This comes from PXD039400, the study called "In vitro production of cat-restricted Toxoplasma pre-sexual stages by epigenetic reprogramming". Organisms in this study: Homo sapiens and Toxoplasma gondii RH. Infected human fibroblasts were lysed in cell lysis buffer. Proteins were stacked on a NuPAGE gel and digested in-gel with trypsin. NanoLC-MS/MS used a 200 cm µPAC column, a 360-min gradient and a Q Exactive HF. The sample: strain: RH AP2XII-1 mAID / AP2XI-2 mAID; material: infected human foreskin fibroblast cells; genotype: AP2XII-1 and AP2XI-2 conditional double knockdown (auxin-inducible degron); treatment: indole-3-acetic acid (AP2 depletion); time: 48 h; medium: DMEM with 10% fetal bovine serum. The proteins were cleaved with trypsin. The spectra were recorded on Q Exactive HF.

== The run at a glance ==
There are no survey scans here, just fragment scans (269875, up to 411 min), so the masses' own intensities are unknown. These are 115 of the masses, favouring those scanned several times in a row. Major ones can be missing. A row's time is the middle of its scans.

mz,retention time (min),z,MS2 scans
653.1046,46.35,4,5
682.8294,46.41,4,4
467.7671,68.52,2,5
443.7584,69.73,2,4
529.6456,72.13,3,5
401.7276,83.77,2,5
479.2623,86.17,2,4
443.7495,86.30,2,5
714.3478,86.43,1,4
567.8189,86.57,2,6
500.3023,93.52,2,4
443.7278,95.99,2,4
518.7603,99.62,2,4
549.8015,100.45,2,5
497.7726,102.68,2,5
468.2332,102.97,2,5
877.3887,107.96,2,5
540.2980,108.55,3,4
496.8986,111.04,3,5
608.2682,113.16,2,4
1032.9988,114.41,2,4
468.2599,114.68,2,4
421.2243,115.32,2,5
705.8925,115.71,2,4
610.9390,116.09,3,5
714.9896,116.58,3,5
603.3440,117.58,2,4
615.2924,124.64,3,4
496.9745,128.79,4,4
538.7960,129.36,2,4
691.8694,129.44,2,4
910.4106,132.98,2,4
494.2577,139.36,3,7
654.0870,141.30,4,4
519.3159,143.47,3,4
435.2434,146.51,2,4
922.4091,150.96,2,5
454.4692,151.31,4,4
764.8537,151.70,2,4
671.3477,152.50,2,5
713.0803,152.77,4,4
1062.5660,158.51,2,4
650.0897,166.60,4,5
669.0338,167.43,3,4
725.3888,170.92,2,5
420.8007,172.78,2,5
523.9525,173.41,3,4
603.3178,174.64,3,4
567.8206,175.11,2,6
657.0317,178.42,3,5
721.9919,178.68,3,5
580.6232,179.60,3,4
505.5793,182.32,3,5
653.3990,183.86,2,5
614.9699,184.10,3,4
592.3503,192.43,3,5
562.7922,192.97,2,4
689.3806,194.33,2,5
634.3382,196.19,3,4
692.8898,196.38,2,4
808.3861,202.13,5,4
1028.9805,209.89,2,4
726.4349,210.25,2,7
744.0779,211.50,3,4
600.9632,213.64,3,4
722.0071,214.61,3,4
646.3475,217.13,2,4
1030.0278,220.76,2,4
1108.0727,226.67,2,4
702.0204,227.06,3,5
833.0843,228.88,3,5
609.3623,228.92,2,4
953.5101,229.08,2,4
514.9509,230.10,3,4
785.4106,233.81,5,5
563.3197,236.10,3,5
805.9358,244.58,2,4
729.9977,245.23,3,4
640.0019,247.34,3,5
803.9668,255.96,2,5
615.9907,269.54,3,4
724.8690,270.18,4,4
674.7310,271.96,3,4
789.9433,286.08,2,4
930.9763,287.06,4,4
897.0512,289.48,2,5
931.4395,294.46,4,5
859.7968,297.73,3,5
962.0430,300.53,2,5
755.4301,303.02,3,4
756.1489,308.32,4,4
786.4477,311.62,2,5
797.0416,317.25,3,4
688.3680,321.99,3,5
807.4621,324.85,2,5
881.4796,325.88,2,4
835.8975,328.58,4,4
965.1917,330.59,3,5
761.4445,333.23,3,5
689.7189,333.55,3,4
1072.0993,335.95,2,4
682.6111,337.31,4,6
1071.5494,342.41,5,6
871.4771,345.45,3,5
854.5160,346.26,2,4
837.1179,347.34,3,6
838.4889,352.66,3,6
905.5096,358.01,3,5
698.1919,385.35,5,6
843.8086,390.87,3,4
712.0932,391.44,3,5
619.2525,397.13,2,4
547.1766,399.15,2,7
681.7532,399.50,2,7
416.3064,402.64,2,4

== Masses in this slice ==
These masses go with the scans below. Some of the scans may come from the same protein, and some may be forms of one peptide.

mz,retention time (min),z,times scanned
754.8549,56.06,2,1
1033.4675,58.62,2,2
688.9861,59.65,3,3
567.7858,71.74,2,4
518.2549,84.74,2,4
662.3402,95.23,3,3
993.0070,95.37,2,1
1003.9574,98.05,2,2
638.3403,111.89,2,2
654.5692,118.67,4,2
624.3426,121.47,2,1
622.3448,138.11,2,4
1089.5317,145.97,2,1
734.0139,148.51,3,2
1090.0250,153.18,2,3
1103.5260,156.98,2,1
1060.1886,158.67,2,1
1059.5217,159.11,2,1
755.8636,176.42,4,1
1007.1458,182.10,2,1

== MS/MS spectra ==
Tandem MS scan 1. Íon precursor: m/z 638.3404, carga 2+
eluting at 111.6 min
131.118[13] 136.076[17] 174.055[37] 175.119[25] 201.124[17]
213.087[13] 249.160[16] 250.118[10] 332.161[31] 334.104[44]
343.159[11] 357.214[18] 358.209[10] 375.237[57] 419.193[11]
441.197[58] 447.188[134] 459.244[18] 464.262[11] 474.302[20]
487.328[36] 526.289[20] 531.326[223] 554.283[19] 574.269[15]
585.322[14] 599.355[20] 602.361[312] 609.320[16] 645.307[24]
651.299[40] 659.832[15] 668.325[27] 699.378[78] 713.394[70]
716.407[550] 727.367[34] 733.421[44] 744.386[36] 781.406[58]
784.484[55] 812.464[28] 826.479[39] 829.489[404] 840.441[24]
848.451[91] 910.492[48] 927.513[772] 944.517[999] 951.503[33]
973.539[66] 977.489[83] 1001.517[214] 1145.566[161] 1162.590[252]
Peptide: LW[Dioxidation]DLNAGVTVR
Confidence in the match: strong, 90%
Explained peaks:
175.119 y1
201.124 internal VT
332.161 b2
334.104 internal W[Dioxidation]D
343.159 internal DLN
357.214 internal GVTV
358.209 y3-NH3
375.237 y3
419.193 a3
447.188 b3
474.302 y4
531.326 y5
602.361 y6
699.378 y7-NH3
716.407 y7
812.464 y8-NH3
829.489 y8
944.517 y9
1145.566 y10-NH3
1162.590 y10

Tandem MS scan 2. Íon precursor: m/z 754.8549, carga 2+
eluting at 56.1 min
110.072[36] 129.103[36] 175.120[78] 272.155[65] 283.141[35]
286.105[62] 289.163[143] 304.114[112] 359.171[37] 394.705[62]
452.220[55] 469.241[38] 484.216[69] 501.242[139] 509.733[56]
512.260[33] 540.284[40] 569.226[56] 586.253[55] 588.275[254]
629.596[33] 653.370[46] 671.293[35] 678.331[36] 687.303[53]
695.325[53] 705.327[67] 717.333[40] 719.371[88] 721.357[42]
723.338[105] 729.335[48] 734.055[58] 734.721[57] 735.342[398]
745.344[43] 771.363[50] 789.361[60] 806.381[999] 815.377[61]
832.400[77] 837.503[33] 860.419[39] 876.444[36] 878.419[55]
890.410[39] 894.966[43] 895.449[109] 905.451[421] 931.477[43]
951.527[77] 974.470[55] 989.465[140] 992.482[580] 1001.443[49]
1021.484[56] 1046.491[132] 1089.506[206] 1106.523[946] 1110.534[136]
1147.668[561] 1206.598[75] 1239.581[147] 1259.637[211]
Peptide: TSDVNSVAFSPDNR
Confidence in the match: very strong, 99%
Explained peaks:
175.120 y1
286.105 b3-H2O
289.163 y2
304.114 b3
484.216 y4-NH3
501.242 y4
586.253 b6-H2O
588.275 y5
695.325 y13-H2O++
717.333 y6-H2O
735.342 y6
789.361 y7-NH3
806.381 y7
905.451 y8
974.470 y9-H2O
992.482 y9
1089.506 y10-NH3
1106.523 y10

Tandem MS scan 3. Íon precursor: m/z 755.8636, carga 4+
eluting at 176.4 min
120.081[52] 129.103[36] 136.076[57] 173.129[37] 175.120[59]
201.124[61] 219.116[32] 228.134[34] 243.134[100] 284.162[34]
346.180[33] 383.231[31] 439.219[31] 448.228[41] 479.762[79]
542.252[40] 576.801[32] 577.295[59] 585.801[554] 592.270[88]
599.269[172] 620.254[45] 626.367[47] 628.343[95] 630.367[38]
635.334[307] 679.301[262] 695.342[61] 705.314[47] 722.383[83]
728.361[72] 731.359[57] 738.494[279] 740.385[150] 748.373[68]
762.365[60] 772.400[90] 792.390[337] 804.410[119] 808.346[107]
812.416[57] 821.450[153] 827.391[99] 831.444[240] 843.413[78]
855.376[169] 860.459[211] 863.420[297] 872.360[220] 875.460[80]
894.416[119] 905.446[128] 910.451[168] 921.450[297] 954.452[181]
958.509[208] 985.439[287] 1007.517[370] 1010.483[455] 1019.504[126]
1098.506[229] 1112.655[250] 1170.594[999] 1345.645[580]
Peptide: ALTGHSQC[Carbamidomethyl]VQDVVINSDGQFALSGSWDK picked at isotope +1
Confidence in the match: strong, 85%
Explained peaks:
120.081 immonium F
129.103 y1-H2O
592.270 y5
599.269 b11++
679.301 y6
695.342 b7
792.390 y7
855.376 b8
863.420 y8
954.452 b9
1010.483 y9

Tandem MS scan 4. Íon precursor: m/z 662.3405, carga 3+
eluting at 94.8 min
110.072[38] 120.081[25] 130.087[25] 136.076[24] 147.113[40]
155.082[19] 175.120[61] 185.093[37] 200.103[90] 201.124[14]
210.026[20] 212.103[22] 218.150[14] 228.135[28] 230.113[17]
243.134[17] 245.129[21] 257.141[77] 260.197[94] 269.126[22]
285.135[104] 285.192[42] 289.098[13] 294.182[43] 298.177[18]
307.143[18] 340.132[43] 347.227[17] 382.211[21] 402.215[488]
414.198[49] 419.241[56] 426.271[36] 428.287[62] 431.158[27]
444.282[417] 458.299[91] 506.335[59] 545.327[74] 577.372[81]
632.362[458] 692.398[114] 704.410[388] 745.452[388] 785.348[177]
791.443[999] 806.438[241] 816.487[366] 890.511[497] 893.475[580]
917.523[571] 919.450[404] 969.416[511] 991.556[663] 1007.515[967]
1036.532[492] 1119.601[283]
Peptide: GVLEGHTDC[Carbamidomethyl]VTAISTPSLK
Confidence in the match: very strong, 99%
Explained peaks:
110.072 immonium H
130.087 y1-NH3
147.113 y1
260.197 y2
298.177 internal PSL
347.227 y3
426.271 y4-H2O
444.282 y4
545.327 y5
632.362 y6
745.452 y7
816.487 y8
917.523 y9
969.416 b9

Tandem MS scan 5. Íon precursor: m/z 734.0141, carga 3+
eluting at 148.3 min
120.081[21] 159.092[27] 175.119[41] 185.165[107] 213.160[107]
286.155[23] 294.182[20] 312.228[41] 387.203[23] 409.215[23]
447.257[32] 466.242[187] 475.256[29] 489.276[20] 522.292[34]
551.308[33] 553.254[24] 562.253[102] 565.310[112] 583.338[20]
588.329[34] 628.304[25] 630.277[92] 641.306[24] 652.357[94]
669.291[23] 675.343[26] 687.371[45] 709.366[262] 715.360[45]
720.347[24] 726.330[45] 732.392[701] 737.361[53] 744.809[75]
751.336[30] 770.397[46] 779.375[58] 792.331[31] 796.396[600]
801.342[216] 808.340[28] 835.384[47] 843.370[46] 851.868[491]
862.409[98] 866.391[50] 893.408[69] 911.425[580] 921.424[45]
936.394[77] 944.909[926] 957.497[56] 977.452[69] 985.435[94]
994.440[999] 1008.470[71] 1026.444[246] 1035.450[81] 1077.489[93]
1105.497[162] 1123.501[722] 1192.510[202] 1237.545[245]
Peptide: VIVWTLNDNPDDSGSVGYAR, carrying a sodium ion in place of a proton (+21.982 Da) at an undetermined site
Confidence in the match: strong, 90%
Explained peaks:
159.092 immonium W
175.119 y1
185.165 a2
213.160 b2
286.155 internal VW
312.228 b3
387.203 internal VWT
409.215 y3
466.242 y4
553.254 y11-H2O++
562.253 y11++
565.310 y5
630.277 y17+++
709.366 y7
744.809 y14++
779.375 y8-NH3
792.331 y15-H2O++
796.396 y8
801.342 y15++
851.868 y16++
893.408 y9-H2O
911.425 y9
936.394 y17-NH3++
944.909 y17++
985.435 y18-H2O++
994.440 y18++
1026.444 y10
1105.497 y11-H2O
1123.501 y11
1237.545 y12

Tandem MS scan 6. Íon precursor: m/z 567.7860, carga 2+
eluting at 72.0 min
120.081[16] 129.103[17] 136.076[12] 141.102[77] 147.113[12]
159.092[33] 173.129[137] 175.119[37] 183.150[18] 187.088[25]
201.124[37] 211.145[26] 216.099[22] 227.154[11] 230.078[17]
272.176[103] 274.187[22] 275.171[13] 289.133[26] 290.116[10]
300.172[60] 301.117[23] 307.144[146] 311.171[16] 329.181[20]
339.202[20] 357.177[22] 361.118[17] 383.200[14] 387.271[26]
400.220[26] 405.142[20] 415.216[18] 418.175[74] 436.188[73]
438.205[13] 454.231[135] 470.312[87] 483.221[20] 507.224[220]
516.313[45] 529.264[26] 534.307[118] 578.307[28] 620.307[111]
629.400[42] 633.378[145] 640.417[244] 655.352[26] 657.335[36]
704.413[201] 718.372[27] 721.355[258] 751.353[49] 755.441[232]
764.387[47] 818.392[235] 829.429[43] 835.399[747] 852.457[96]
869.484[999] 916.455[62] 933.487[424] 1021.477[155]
Peptide: LWNTLAEC[Carbamidomethyl]K
Confidence in the match: very strong, 99%
Explained peaks:
129.103 y1-H2O
147.113 y1
159.092 immonium W
272.176 a2
289.133 y2-H2O
290.116 y2-NH3
300.172 b2
307.144 y2
311.171 internal NTL-H2O
329.181 internal NTL
361.118 internal AEC[Carbamidomethyl]
400.220 internal NTLA
415.216 internal TLAE
418.175 y3-H2O
436.188 y3
507.224 y4
620.307 y5
721.355 y6
835.399 y7
1021.477 y8

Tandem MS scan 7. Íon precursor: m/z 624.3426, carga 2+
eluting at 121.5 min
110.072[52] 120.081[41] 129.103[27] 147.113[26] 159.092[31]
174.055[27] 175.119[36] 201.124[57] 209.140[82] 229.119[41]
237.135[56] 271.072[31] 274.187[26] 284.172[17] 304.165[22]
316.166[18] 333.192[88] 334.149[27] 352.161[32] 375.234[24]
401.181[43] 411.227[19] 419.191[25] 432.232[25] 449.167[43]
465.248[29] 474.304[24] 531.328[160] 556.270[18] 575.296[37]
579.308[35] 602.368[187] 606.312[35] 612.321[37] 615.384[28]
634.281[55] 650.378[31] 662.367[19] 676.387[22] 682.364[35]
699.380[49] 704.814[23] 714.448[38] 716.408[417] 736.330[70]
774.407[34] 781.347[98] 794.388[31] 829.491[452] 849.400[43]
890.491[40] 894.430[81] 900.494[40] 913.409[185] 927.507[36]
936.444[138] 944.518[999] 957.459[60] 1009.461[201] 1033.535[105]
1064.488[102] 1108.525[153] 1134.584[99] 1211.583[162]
Relative to scan 1, the neutral mass is about 28.00 Da lighter. Shared peaks include that scan's y1, y3, y4, y5, y6, y7, y8 and y9. Shifted by that mass: scan 1's b2 to 304.165, b3 to 419.191, y10 to 1134.584.
Peptide: LW[Trp->Kynurenin]DLNAGVTVR
Confidence in the match: strong, 90%
Explained peaks:
159.092 immonium W
175.119 y1
201.124 internal VT
229.119 internal DL
274.187 y2
304.165 b2
375.234 y3
401.181 b3-H2O
419.191 b3
474.304 y4
531.328 y5
602.368 y6
699.380 y7-NH3
716.408 y7
829.491 y8
927.507 y9-NH3
944.518 y9
957.459 b9-NH3
1134.584 y10

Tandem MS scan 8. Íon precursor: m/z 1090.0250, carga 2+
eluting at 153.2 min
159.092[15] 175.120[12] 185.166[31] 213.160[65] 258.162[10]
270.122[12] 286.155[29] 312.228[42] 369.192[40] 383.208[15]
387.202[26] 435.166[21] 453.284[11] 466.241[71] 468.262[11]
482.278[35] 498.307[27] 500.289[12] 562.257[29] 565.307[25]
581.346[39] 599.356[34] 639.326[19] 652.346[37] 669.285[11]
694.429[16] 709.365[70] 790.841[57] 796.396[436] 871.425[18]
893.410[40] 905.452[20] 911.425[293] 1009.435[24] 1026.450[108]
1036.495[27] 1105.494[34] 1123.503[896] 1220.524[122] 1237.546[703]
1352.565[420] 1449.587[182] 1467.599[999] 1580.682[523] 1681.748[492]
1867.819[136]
Relative to scan 5, this peptide measures about 20.99 Da lighter. Shared peaks include scan 5's y5, y7, y8, y9, y10, y11, y11++ and y12. Shifted by that mass, divided by the ion's charge: that scan's y15++ to 790.841.
Peptide: VIVWTLN[Deamidated]DNPDDSGSVGYAR
Confidence in the match: very strong, 99%
Explained peaks:
159.092 immonium W
175.120 y1
185.166 a2
213.160 b2
258.162 internal VW-CO
286.155 internal VW
312.228 b3
369.192 internal VWT-H2O
387.202 internal VWT
466.241 y4
498.307 b4
500.289 internal IVWT
562.257 y11++
565.307 y5
581.346 b5-H2O
599.356 b5
652.346 y6
694.429 b6-H2O
709.365 y7
790.841 y15++
796.396 y8
893.410 y9-H2O
911.425 y9
1026.450 y10
1105.494 y11-H2O
1123.503 y11
1220.524 y12-NH3
1237.546 y12
1352.565 y13
1449.587 y14-H2O
1467.599 y14
1580.682 y15
1867.819 y17

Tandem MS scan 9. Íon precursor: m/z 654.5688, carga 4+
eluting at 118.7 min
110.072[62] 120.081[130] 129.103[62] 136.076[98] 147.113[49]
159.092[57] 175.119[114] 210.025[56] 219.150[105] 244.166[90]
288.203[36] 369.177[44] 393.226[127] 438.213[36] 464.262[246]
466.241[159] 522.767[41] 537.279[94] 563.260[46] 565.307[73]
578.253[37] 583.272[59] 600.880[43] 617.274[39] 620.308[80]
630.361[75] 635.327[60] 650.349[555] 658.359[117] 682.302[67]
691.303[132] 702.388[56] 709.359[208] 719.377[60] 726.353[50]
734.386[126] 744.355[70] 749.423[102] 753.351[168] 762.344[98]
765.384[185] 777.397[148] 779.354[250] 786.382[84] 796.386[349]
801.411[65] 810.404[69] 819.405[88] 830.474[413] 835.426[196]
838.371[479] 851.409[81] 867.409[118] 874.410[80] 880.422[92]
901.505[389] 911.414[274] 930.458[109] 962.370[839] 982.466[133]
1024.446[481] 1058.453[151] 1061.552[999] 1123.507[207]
Peptide: DH[Carbamidomethyl]KVIVWTLNDNPDDSGSVGYAR
Confidence in the match: weak, 40%
Other candidates: DHK[Carbamidomethyl]VIVWTLNDNPDDSGSVGYAR - very weak, 30%
Explained peaks under the best match:
110.072 immonium H
136.076 immonium Y
159.092 immonium W
175.119 y1
438.213 b3
466.241 y4
537.279 b4
565.307 y5
635.327 y6-NH3
650.349 b5
709.359 y7
749.423 b6
779.354 y8-NH3
796.386 y8
911.414 y9
982.466 b17++
1123.507 y11

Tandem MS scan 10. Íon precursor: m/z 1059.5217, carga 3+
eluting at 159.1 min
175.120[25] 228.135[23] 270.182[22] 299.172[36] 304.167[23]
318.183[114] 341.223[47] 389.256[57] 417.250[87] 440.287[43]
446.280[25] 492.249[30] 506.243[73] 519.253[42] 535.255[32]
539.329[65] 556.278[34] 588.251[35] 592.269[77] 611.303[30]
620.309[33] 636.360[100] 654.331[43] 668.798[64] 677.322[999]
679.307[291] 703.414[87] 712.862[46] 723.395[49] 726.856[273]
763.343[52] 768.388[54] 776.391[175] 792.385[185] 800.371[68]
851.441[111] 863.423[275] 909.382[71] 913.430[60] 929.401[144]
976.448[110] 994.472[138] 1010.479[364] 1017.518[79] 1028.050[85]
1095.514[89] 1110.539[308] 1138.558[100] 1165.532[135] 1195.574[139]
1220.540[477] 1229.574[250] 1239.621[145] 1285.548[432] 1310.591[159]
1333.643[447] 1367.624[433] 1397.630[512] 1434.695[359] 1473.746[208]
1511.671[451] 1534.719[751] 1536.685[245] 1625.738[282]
Peptide: RALTGHSQC[Carbamidomethyl]VQDVVINSDGQFALSGSWDK picked at isotope +1
Confidence in the match: strong, 95%
Explained peaks:
228.135 internal VQ
341.223 b3
506.243 b9++
535.255 y4
592.269 y5
611.303 b11-NH3++
636.360 b6
668.798 b12-NH3++
677.322 b12++
679.307 y6
723.395 b7
726.856 b13++
776.391 b14++
792.385 y7
851.441 b8
863.423 y8
994.472 b9-NH3
1010.479 y9
1110.539 b10
1138.558 y10
1195.574 y11
1310.591 y12
1367.624 y25++
1397.630 y13
1434.695 b13-H2O
1511.671 y14
1534.719 b14-NH3

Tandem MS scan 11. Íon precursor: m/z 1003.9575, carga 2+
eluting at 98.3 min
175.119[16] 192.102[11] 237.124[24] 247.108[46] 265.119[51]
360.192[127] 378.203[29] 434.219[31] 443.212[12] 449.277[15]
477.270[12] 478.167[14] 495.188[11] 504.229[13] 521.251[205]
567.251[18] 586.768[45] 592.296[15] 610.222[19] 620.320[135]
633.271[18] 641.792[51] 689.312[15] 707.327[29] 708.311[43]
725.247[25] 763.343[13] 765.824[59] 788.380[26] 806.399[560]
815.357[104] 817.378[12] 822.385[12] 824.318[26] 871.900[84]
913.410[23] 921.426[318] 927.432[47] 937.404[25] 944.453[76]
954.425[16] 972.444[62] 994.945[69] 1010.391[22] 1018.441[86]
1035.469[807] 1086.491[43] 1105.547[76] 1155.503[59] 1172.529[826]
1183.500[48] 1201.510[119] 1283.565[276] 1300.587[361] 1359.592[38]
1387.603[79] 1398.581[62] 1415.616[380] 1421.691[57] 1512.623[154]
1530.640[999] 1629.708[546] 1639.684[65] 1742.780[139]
Peptide: YTIVDDQHNDWVSC[Carbamidomethyl]VR
Confidence in the match: very strong, 99%
Explained peaks:
175.119 y1
237.124 a2
247.108 b2-H2O
265.119 b2
360.192 b3-H2O
378.203 b3
434.219 y3
443.212 internal IVDD
449.277 a4
477.270 b4
504.229 y4-NH3
521.251 y4
586.768 y9++
592.296 b5
620.320 y5
641.792 y10-H2O++
689.312 b6-H2O
707.327 b6
708.311 y11++
765.824 y12++
806.399 y6
815.357 y13++
817.378 b7-H2O
871.900 y14++
921.426 y7
944.453 a8
954.425 b8-H2O
972.444 b8
994.945 precursor-H2O++
1018.441 y8-NH3
1035.469 y8
1086.491 b9
1155.503 y9-NH3
1172.529 y9
1183.500 b10-H2O
1201.510 b10
1283.565 y10-NH3
1300.587 y10
1359.592 a11
1387.603 b11
1398.581 y11-NH3
1415.616 y11
1512.623 y12-H2O
1530.640 y12
1629.708 y13
1742.780 y14

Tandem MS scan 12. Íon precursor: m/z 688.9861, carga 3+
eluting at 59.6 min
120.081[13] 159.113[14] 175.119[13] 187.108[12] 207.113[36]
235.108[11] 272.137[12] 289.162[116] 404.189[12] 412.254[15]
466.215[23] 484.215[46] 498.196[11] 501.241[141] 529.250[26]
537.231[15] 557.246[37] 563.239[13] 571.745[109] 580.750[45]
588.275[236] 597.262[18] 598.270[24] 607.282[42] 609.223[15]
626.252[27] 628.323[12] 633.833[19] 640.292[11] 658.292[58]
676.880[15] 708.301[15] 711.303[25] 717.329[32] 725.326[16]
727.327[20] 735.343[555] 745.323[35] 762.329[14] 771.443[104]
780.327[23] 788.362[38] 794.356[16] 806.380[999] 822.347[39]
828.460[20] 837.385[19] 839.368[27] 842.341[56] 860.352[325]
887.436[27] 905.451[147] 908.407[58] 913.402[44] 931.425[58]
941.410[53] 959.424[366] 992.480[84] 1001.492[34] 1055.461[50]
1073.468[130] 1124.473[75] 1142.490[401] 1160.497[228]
Relative to scan 2, this peptide measures about 556.24 Da heavier. The peaks in common include that scan's y1, y2, y4, y5, y6, y7, y8 and y9. Shifted by that mass: that scan's b3 to 860.352 (b8 here).
Peptide: SFQGHTSDVNSVAFSPDNR
Confidence in the match: very strong, 99%
Explained peaks:
120.081 immonium F
159.113 internal SV-CO
175.119 y1
187.108 internal SV
207.113 a2
235.108 b2
272.137 y2-NH3
289.162 y2
404.189 y3
484.215 y4-NH3
501.241 y4
529.250 a5
537.231 b10++
557.246 b5
571.745 b11-H2O++
580.750 b11++
588.275 y5
658.292 b6
717.329 y6-H2O
735.343 y6
745.323 b7
788.362 y7-H2O
806.380 y7
842.341 b8-H2O
860.352 b8
887.436 y8-H2O
905.451 y8
931.425 a9
941.410 b9-H2O
959.424 b9
992.480 y9
1055.461 b10-H2O
1073.468 b10
1142.490 b11-H2O
1160.497 b11

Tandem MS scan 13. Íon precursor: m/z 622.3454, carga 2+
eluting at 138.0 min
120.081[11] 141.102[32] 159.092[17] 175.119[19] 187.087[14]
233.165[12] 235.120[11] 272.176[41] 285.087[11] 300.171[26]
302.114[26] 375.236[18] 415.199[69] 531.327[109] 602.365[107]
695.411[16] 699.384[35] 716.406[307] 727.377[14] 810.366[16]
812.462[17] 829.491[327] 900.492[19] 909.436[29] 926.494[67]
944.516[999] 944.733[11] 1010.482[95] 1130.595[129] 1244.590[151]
Relative to scan 7, this peptide measures about 3.99 Da lighter. Recurring here: that scan's y1, y3, y5, y6, y7, y8 and y9. Moved by the same mass: scan 7's b2 to 300.171, b3 to 415.199, y10 to 1130.595.
Peptide: LWDLNAGVTVR
Confidence in the match: very strong, 99%
Explained peaks:
159.092 immonium W
175.119 y1
272.176 a2
300.171 b2
302.114 internal WD
375.236 y3
415.199 b3
531.327 y5
602.365 y6
699.384 y7-NH3
716.406 y7
812.462 y8-NH3
829.491 y8
944.516 y9
1130.595 y10

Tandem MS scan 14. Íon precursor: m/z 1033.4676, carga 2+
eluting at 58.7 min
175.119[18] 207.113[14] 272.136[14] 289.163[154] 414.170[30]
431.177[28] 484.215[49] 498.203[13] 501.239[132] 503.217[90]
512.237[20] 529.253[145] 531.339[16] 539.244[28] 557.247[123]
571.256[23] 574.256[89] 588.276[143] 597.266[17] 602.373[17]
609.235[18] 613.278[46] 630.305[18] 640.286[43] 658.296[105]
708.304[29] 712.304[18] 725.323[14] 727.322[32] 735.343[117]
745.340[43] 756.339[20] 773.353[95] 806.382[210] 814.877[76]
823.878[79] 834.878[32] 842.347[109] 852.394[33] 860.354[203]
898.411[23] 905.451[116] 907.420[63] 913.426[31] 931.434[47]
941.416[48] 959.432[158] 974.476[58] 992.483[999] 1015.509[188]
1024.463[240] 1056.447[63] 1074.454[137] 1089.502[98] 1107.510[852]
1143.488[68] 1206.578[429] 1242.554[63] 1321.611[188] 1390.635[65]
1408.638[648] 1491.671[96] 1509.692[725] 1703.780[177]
Relative to scan 12, the neutral mass is about 0.98 Da heavier. Shared peaks include scan 12's y1, y2, y4, y5, y6, y7, y8 and y9. Shifted by that mass: scan 12's b10 to 1074.454.
Peptide: SFQGHTSDVN[Deamidated]SVAFSPDNR
Confidence in the match: very strong, 99%
Explained peaks:
175.119 y1
207.113 a2
272.136 y2-NH3
289.163 y2
484.215 y4-NH3
501.239 y4
529.253 a5
557.247 b5
588.276 y5
630.305 a6
640.286 b6-H2O
658.296 b6
727.322 b7-H2O
735.343 y6
806.382 y7
814.877 y15-H2O++
823.878 y15++
842.347 b8-H2O
852.394 y16++
860.354 b8
905.451 y8
907.420 y17-H2O++
931.434 a9
941.416 b9-H2O
959.432 b9
974.476 y9-H2O
992.483 y9
1024.463 precursor-H2O++
1056.447 b10-H2O
1074.454 b10
1089.502 y10-H2O
1107.510 y10
1206.578 y11
1242.554 b12-H2O
1321.611 y12
1390.635 y13-H2O
1408.638 y13
1491.671 y14-H2O
1509.692 y14
1703.780 y16

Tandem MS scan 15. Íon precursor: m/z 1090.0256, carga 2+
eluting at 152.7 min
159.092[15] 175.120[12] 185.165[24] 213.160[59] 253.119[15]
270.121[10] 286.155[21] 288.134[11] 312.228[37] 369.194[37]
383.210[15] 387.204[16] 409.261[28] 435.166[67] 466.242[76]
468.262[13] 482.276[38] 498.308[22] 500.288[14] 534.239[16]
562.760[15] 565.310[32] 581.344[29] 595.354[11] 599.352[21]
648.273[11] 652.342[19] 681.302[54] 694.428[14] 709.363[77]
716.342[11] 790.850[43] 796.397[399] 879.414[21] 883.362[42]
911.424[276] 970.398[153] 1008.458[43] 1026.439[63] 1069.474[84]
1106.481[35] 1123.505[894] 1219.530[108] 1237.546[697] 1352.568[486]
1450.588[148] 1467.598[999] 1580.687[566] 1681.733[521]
The same precursor as scan 8. The peaks in common include that scan's y8, y9, y11, y12, y13, y14, y15 and y15++.
Peptide: VIVWTLN[Deamidated]DNPDDSGSVGYAR
Confidence in the match: very strong, 99%
Explained peaks:
159.092 immonium W
175.120 y1
185.165 a2
213.160 b2
286.155 internal VW
288.134 internal WT
312.228 b3
369.194 internal VWT-H2O
387.204 internal VWT
466.242 y4
498.308 b4
500.288 internal IVWT
565.310 y5
581.344 b5-H2O
599.352 b5
652.342 y6
694.428 b6-H2O
709.363 y7
790.850 y15++
796.397 y8
911.424 y9
1106.481 y11-NH3
1123.505 y11
1219.530 y12-H2O
1237.546 y12
1352.568 y13
1467.598 y14
1580.687 y15
1681.733 y16

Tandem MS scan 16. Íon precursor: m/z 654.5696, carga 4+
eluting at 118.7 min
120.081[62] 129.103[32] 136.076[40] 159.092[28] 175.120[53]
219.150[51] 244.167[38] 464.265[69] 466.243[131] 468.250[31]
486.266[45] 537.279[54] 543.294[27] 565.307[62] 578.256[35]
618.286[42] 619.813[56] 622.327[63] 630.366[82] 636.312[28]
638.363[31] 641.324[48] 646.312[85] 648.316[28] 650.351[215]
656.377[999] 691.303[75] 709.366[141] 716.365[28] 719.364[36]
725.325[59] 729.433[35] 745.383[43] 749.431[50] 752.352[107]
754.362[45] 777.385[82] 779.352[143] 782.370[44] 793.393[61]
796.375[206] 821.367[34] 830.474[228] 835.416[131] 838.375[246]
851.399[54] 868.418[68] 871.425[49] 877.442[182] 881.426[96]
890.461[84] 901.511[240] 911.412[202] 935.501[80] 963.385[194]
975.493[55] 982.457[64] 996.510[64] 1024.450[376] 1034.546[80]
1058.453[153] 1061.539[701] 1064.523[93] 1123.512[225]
Peptide: DH[Carbamidomethyl]KVIVWTLNDNPDDSGSVGYAR
Confidence in the match: weak, 40%
Other candidates: DHK[Carbamidomethyl]VIVWTLNDNPDDSGSVGYAR - very weak, 30%
Explained peaks under the best match:
136.076 immonium Y
159.092 immonium W
175.120 y1
466.243 y4
468.250 b7++
537.279 b4
565.307 y5
636.312 b16+++
650.351 b5
709.366 y7
749.431 b6
911.412 y9
935.501 b7
982.457 b17++
1123.512 y11

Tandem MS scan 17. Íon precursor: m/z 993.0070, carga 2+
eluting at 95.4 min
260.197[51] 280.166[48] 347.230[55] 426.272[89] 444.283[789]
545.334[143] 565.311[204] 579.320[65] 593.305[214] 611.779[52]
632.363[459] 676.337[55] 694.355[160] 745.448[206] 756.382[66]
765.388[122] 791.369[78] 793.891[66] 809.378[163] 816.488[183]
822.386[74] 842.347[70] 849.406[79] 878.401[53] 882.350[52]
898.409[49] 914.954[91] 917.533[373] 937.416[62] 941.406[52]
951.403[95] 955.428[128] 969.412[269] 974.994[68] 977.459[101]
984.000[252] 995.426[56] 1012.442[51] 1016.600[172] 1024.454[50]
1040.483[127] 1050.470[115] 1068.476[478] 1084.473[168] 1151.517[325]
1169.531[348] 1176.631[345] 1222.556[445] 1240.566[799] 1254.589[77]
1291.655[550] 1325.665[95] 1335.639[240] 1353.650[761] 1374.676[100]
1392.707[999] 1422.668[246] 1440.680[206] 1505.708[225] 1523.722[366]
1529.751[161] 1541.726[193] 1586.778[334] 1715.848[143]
Same neutral mass as scan 4, at another charge. The peaks in common include scan 4's y2, y3, y4, y5, y6, y7, y8 and y9.
Peptide: GVLEGHTDC[Carbamidomethyl]VTAISTPSLK
Confidence in the match: very strong, 99%
Explained peaks:
260.197 y2
347.230 y3
426.272 y4-H2O
444.283 y4
545.334 y5
565.311 a6
593.305 b6
611.779 b12-H2O++
632.363 y6
676.337 b7-H2O
694.355 b7
745.448 y7
756.382 y14-H2O++
765.388 y14++
791.369 b8-H2O
793.891 y15++
809.378 b8
816.488 y8
849.406 y16-H2O++
914.954 y17++
917.533 y9
951.403 b9-H2O
969.412 b9
984.000 precursor-H2O++
1016.600 y10
1040.483 a10
1050.470 b10-H2O
1068.476 b10
1151.517 b11-H2O
1169.531 b11
1176.631 y11
1222.556 b12-H2O
1240.566 b12
1291.655 y12
1335.639 b13-H2O
1353.650 b13
1392.707 y13
1422.668 b14-H2O
1440.680 b14
1523.722 b15-H2O
1529.751 y14
1541.726 b15
1586.778 y15
1715.848 y16

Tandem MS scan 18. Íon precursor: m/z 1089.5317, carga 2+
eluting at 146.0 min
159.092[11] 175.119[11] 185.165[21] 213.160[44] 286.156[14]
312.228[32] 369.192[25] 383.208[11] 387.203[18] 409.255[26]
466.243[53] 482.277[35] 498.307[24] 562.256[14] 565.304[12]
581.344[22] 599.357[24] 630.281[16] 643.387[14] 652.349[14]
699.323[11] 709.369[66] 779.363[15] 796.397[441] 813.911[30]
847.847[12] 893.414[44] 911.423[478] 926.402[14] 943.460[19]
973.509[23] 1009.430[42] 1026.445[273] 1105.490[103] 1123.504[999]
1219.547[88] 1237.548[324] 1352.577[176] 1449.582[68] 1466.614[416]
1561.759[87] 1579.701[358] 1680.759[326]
Relative to scan 8, the neutral mass is about 0.99 Da lighter. The peaks in common include scan 8's y7, y8, y9, y10, y11, y11++, y12 and y13. Shifted by that mass: that scan's y14 to 1466.614, y15 to 1579.701.
Peptide: VIVWTLNDNPDDSGSVGYAR
Confidence in the match: very strong, 99%
Explained peaks:
159.092 immonium W
175.119 y1
185.165 a2
213.160 b2
286.156 internal VW
312.228 b3
369.192 internal VWT-H2O
387.203 internal VWT
466.243 y4
498.307 b4
562.256 y11++
565.304 y5
581.344 b5-H2O
599.357 b5
652.349 y6
709.369 y7
779.363 y8-NH3
796.397 y8
893.414 y9-H2O
911.423 y9
1009.430 y10-NH3
1026.445 y10
1105.490 y11-H2O
1123.504 y11
1219.547 y12-H2O
1237.548 y12
1352.577 y13
1449.582 y14-NH3
1466.614 y14
1579.701 y15
1680.759 y16

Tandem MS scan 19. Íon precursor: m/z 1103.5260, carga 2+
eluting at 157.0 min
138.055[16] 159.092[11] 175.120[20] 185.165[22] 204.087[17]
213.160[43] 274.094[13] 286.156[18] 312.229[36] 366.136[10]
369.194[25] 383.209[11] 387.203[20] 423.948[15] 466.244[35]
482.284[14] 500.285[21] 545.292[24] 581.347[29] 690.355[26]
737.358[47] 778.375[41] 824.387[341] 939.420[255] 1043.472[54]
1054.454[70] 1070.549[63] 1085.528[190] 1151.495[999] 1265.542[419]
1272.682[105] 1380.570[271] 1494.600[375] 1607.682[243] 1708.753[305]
Against scan 18, the neutral mass is about 27.99 Da heavier. Recurring here: that scan's b2, b3, y1 and y4. Moved by the same mass: scan 18's y7 to 737.358, y8 to 824.387, y9 to 939.420, y10 to 1054.454, y11 to 1151.495.
Peptide: VIVWTLNDNPDDSGS[Formyl]VGYAR
Confidence in the match: strong, 85%
Explained peaks:
159.092 immonium W
175.120 y1
185.165 a2
213.160 b2
286.156 internal VW
312.229 b3
369.194 internal VWT-H2O
387.203 internal VWT
466.244 y4
500.285 internal IVWT
581.347 b5-H2O
737.358 y7
824.387 y8
939.420 y9
1054.454 y10
1151.495 y11
1265.542 y12
1380.570 y13
1494.600 y14
1607.682 y15
1708.753 y16

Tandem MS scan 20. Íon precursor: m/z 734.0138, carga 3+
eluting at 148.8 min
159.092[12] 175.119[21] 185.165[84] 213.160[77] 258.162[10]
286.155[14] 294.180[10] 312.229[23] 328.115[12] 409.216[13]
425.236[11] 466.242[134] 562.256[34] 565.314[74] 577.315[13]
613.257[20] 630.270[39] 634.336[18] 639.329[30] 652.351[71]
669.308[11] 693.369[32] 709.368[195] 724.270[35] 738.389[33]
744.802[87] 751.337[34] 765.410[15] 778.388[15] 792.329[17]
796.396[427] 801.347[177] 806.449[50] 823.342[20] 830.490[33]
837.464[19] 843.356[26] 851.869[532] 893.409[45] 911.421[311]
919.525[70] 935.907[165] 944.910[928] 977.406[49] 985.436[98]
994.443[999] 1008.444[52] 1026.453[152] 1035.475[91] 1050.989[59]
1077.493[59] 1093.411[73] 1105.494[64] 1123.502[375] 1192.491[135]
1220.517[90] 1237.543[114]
Same precursor as scan 5 and at about the same time. The peaks in common include that scan's y11, y11++, y12, y14++, y15++, y16++, y17++ and y18++.
Peptide: VIVWTLNDNPDDSGSVGYAR, carrying a sodium ion in place of a proton (+21.982 Da) at an undetermined site
Confidence in the match: strong, 90%
Explained peaks:
159.092 immonium W
175.119 y1
185.165 a2
213.160 b2
258.162 internal VW-CO
286.155 internal VW
312.229 b3
328.115 internal PDD
409.216 y3
466.242 y4
562.256 y11++
565.314 y5
634.336 y6-H2O
709.368 y7
744.802 y14++
778.388 y8-H2O
796.396 y8
801.347 y15++
843.356 y16-NH3++
851.869 y16++
893.409 y9-H2O
911.421 y9
935.907 y17-H2O++
944.910 y17++
985.436 y18-H2O++
994.443 y18++
1008.444 y10-H2O
1026.453 y10
1050.989 y19++
1105.494 y11-H2O
1123.502 y11
1220.517 y12-NH3
1237.543 y12

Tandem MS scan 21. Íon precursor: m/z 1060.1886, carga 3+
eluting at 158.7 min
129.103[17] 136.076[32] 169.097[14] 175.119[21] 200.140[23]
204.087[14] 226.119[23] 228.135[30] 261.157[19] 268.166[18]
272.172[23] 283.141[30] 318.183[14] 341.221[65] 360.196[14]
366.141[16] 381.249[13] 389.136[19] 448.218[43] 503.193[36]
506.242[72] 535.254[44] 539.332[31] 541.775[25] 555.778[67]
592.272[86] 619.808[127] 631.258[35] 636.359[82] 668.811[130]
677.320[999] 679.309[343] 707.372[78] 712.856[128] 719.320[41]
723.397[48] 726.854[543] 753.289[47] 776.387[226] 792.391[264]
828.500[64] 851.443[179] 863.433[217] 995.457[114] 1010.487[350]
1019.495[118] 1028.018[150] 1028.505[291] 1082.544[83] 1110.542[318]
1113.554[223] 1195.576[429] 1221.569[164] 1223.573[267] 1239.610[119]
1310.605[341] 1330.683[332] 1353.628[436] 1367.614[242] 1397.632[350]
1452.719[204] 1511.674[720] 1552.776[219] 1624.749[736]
Peptide: RALTGHSQC[Carbamidomethyl]VQDVVINSDGQFALSGSWDK picked at isotope +3
Confidence in the match: very strong, 99%
Explained peaks:
129.103 y1-H2O
200.140 internal VQ-CO
228.135 internal VQ
448.218 y3
503.193 internal C[Carbamidomethyl]VQD
506.242 b9++
535.254 y4
555.778 b10++
592.272 y5
619.808 b11++
636.359 b6
668.811 b12-NH3++
677.320 b12++
679.309 y6
723.397 b7
726.854 b13++
776.387 b14++
792.391 y7
851.443 b8
863.433 y8
1010.487 y9
1019.495 b19++
1110.542 b10
1195.576 y11
1221.569 b11-NH3
1310.605 y12
1353.628 b12
1367.614 y25++
1397.632 y13
1452.719 b13
1511.674 y14
1624.749 y15

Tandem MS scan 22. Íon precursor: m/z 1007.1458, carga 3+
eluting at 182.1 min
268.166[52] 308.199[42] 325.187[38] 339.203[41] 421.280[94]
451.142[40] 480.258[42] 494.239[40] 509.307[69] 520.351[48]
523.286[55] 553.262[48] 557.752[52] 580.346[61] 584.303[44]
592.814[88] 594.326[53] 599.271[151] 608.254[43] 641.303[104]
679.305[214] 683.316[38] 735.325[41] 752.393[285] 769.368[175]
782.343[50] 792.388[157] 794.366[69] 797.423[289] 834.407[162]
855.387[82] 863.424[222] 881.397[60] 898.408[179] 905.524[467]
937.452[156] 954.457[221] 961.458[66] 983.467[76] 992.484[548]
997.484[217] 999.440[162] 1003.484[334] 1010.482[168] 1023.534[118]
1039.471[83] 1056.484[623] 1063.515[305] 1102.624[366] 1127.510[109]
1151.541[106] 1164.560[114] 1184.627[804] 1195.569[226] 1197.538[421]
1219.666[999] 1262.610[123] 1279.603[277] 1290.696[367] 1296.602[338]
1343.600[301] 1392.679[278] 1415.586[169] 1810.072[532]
Peptide: ALTGHSQC[Carbamidomethyl]VQDVVINSDGQFALSGSWDK
Confidence in the match: strong, 90%
Explained peaks:
268.166 b3-H2O
325.187 b4-H2O
480.258 b5
599.271 b11++
679.305 y6
792.388 y7
855.387 b8
863.424 y8
954.457 b9
983.467 y27+++
992.484 y9-H2O
1010.482 y9
1195.569 y11
1197.538 b11
1296.602 b12

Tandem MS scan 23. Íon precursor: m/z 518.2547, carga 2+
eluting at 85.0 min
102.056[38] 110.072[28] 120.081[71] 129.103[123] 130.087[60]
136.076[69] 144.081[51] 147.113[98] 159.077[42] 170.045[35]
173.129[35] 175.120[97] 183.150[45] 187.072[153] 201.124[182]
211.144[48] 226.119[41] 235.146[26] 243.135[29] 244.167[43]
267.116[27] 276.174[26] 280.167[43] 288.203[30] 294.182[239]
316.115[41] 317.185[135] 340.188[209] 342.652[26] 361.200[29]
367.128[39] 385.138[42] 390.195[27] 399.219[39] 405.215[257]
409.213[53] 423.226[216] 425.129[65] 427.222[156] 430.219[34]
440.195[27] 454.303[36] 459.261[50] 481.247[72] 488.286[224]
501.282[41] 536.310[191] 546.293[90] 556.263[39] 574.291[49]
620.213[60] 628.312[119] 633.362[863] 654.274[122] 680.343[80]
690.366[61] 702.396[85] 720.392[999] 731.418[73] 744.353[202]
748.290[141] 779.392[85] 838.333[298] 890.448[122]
Peptide: [Acetyl]-SGESPLEFK
Confidence in the match: very strong, 99%
Explained peaks:
102.056 a1
120.081 immonium F
129.103 y1-H2O
130.087 y1-NH3
147.113 y1
159.077 a2
183.150 internal PL-CO
187.072 b2
211.144 internal PL
243.135 internal LE
276.174 y2-H2O
294.182 y2
316.115 b3
317.185 y5++
340.188 internal PLE
385.138 b4-H2O
405.215 y3-H2O
423.226 y3
427.222 internal ESPL
536.310 y4
633.362 y5
720.392 y6

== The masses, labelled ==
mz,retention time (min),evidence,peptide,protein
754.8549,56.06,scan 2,TSDVNSVAFSPDNR,Guanine nucleotide-binding protein (A0A0F7VB49)
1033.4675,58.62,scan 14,SFQGHTSDVN[Deamidated]SVAFSPDNR,Guanine nucleotide-binding protein (A0A0F7VB49)
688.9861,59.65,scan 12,SFQGHTSDVNSVAFSPDNR,Guanine nucleotide-binding protein (A0A0F7VB49)
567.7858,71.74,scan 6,LWNTLAEC[Carbamidomethyl]K,Guanine nucleotide-binding protein (A0A0F7VB49)
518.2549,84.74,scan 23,[Acetyl]-SGESPLEFK,Guanine nucleotide-binding protein (A0A0F7VB49)
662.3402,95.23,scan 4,GVLEGHTDC[Carbamidomethyl]VTAISTPSLK,Guanine nucleotide-binding protein (A0A0F7VB49)
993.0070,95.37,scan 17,GVLEGHTDC[Carbamidomethyl]VTAISTPSLK,Guanine nucleotide-binding protein (A0A0F7VB49)
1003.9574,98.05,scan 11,YTIVDDQHNDWVSC[Carbamidomethyl]VR,Guanine nucleotide-binding protein (A0A0F7VB49)
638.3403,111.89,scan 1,LW[Dioxidation]DLNAGVTVR,Guanine nucleotide-binding protein (A0A0F7VB49)
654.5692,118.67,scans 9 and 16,DH[Carbamidomethyl]KVIVWTLNDNPDDSGSVGYAR (only a guess),"Guanine nucleotide-binding protein (A0A0F7VB49), if the peptide is right"
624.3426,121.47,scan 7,LW[Trp->Kynurenin]DLNAGVTVR,Guanine nucleotide-binding protein (A0A0F7VB49)
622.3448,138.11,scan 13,LWDLNAGVTVR,Guanine nucleotide-binding protein (A0A0F7VB49)
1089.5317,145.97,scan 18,VIVWTLNDNPDDSGSVGYAR,Guanine nucleotide-binding protein (A0A0F7VB49)
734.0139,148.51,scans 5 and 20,VIVWTLNDNPDDSGSVGYAR + a sodium ion in place of a proton (+21.982 Da) (site open),Guanine nucleotide-binding protein (A0A0F7VB49)
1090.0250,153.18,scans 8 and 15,VIVWTLN[Deamidated]DNPDDSGSVGYAR,Guanine nucleotide-binding protein (A0A0F7VB49)
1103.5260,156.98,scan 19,VIVWTLNDNPDDSGS[Formyl]VGYAR,Guanine nucleotide-binding protein (A0A0F7VB49)
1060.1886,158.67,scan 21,RALTGHSQC[Carbamidomethyl]VQDVVINSDGQFALSGSWDK picked at isotope +3,Guanine nucleotide-binding protein (A0A0F7VB49)
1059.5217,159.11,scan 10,RALTGHSQC[Carbamidomethyl]VQDVVINSDGQFALSGSWDK picked at isotope +1,Guanine nucleotide-binding protein (A0A0F7VB49)
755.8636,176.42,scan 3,ALTGHSQC[Carbamidomethyl]VQDVVINSDGQFALSGSWDK picked at isotope +1,Guanine nucleotide-binding protein (A0A0F7VB49)
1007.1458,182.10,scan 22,ALTGHSQC[Carbamidomethyl]VQDVVINSDGQFALSGSWDK,Guanine nucleotide-binding protein (A0A0F7VB49)

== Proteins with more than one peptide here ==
- Scans 1, 2, 3, 4, 5, 6, 7, 8, 10, 11, 12, 13, 14, 15, 17, 18, 19, 20, 21, 22 and 23: 10 peptides of Guanine nucleotide-binding protein (BN1205_037410, A0A0F7VB49, Toxoplasma gondii). These scans cover residues 2-29, 42-90, 94-123 and 136-160 of its 321 residues. Scans 9 and 16 may belong here too.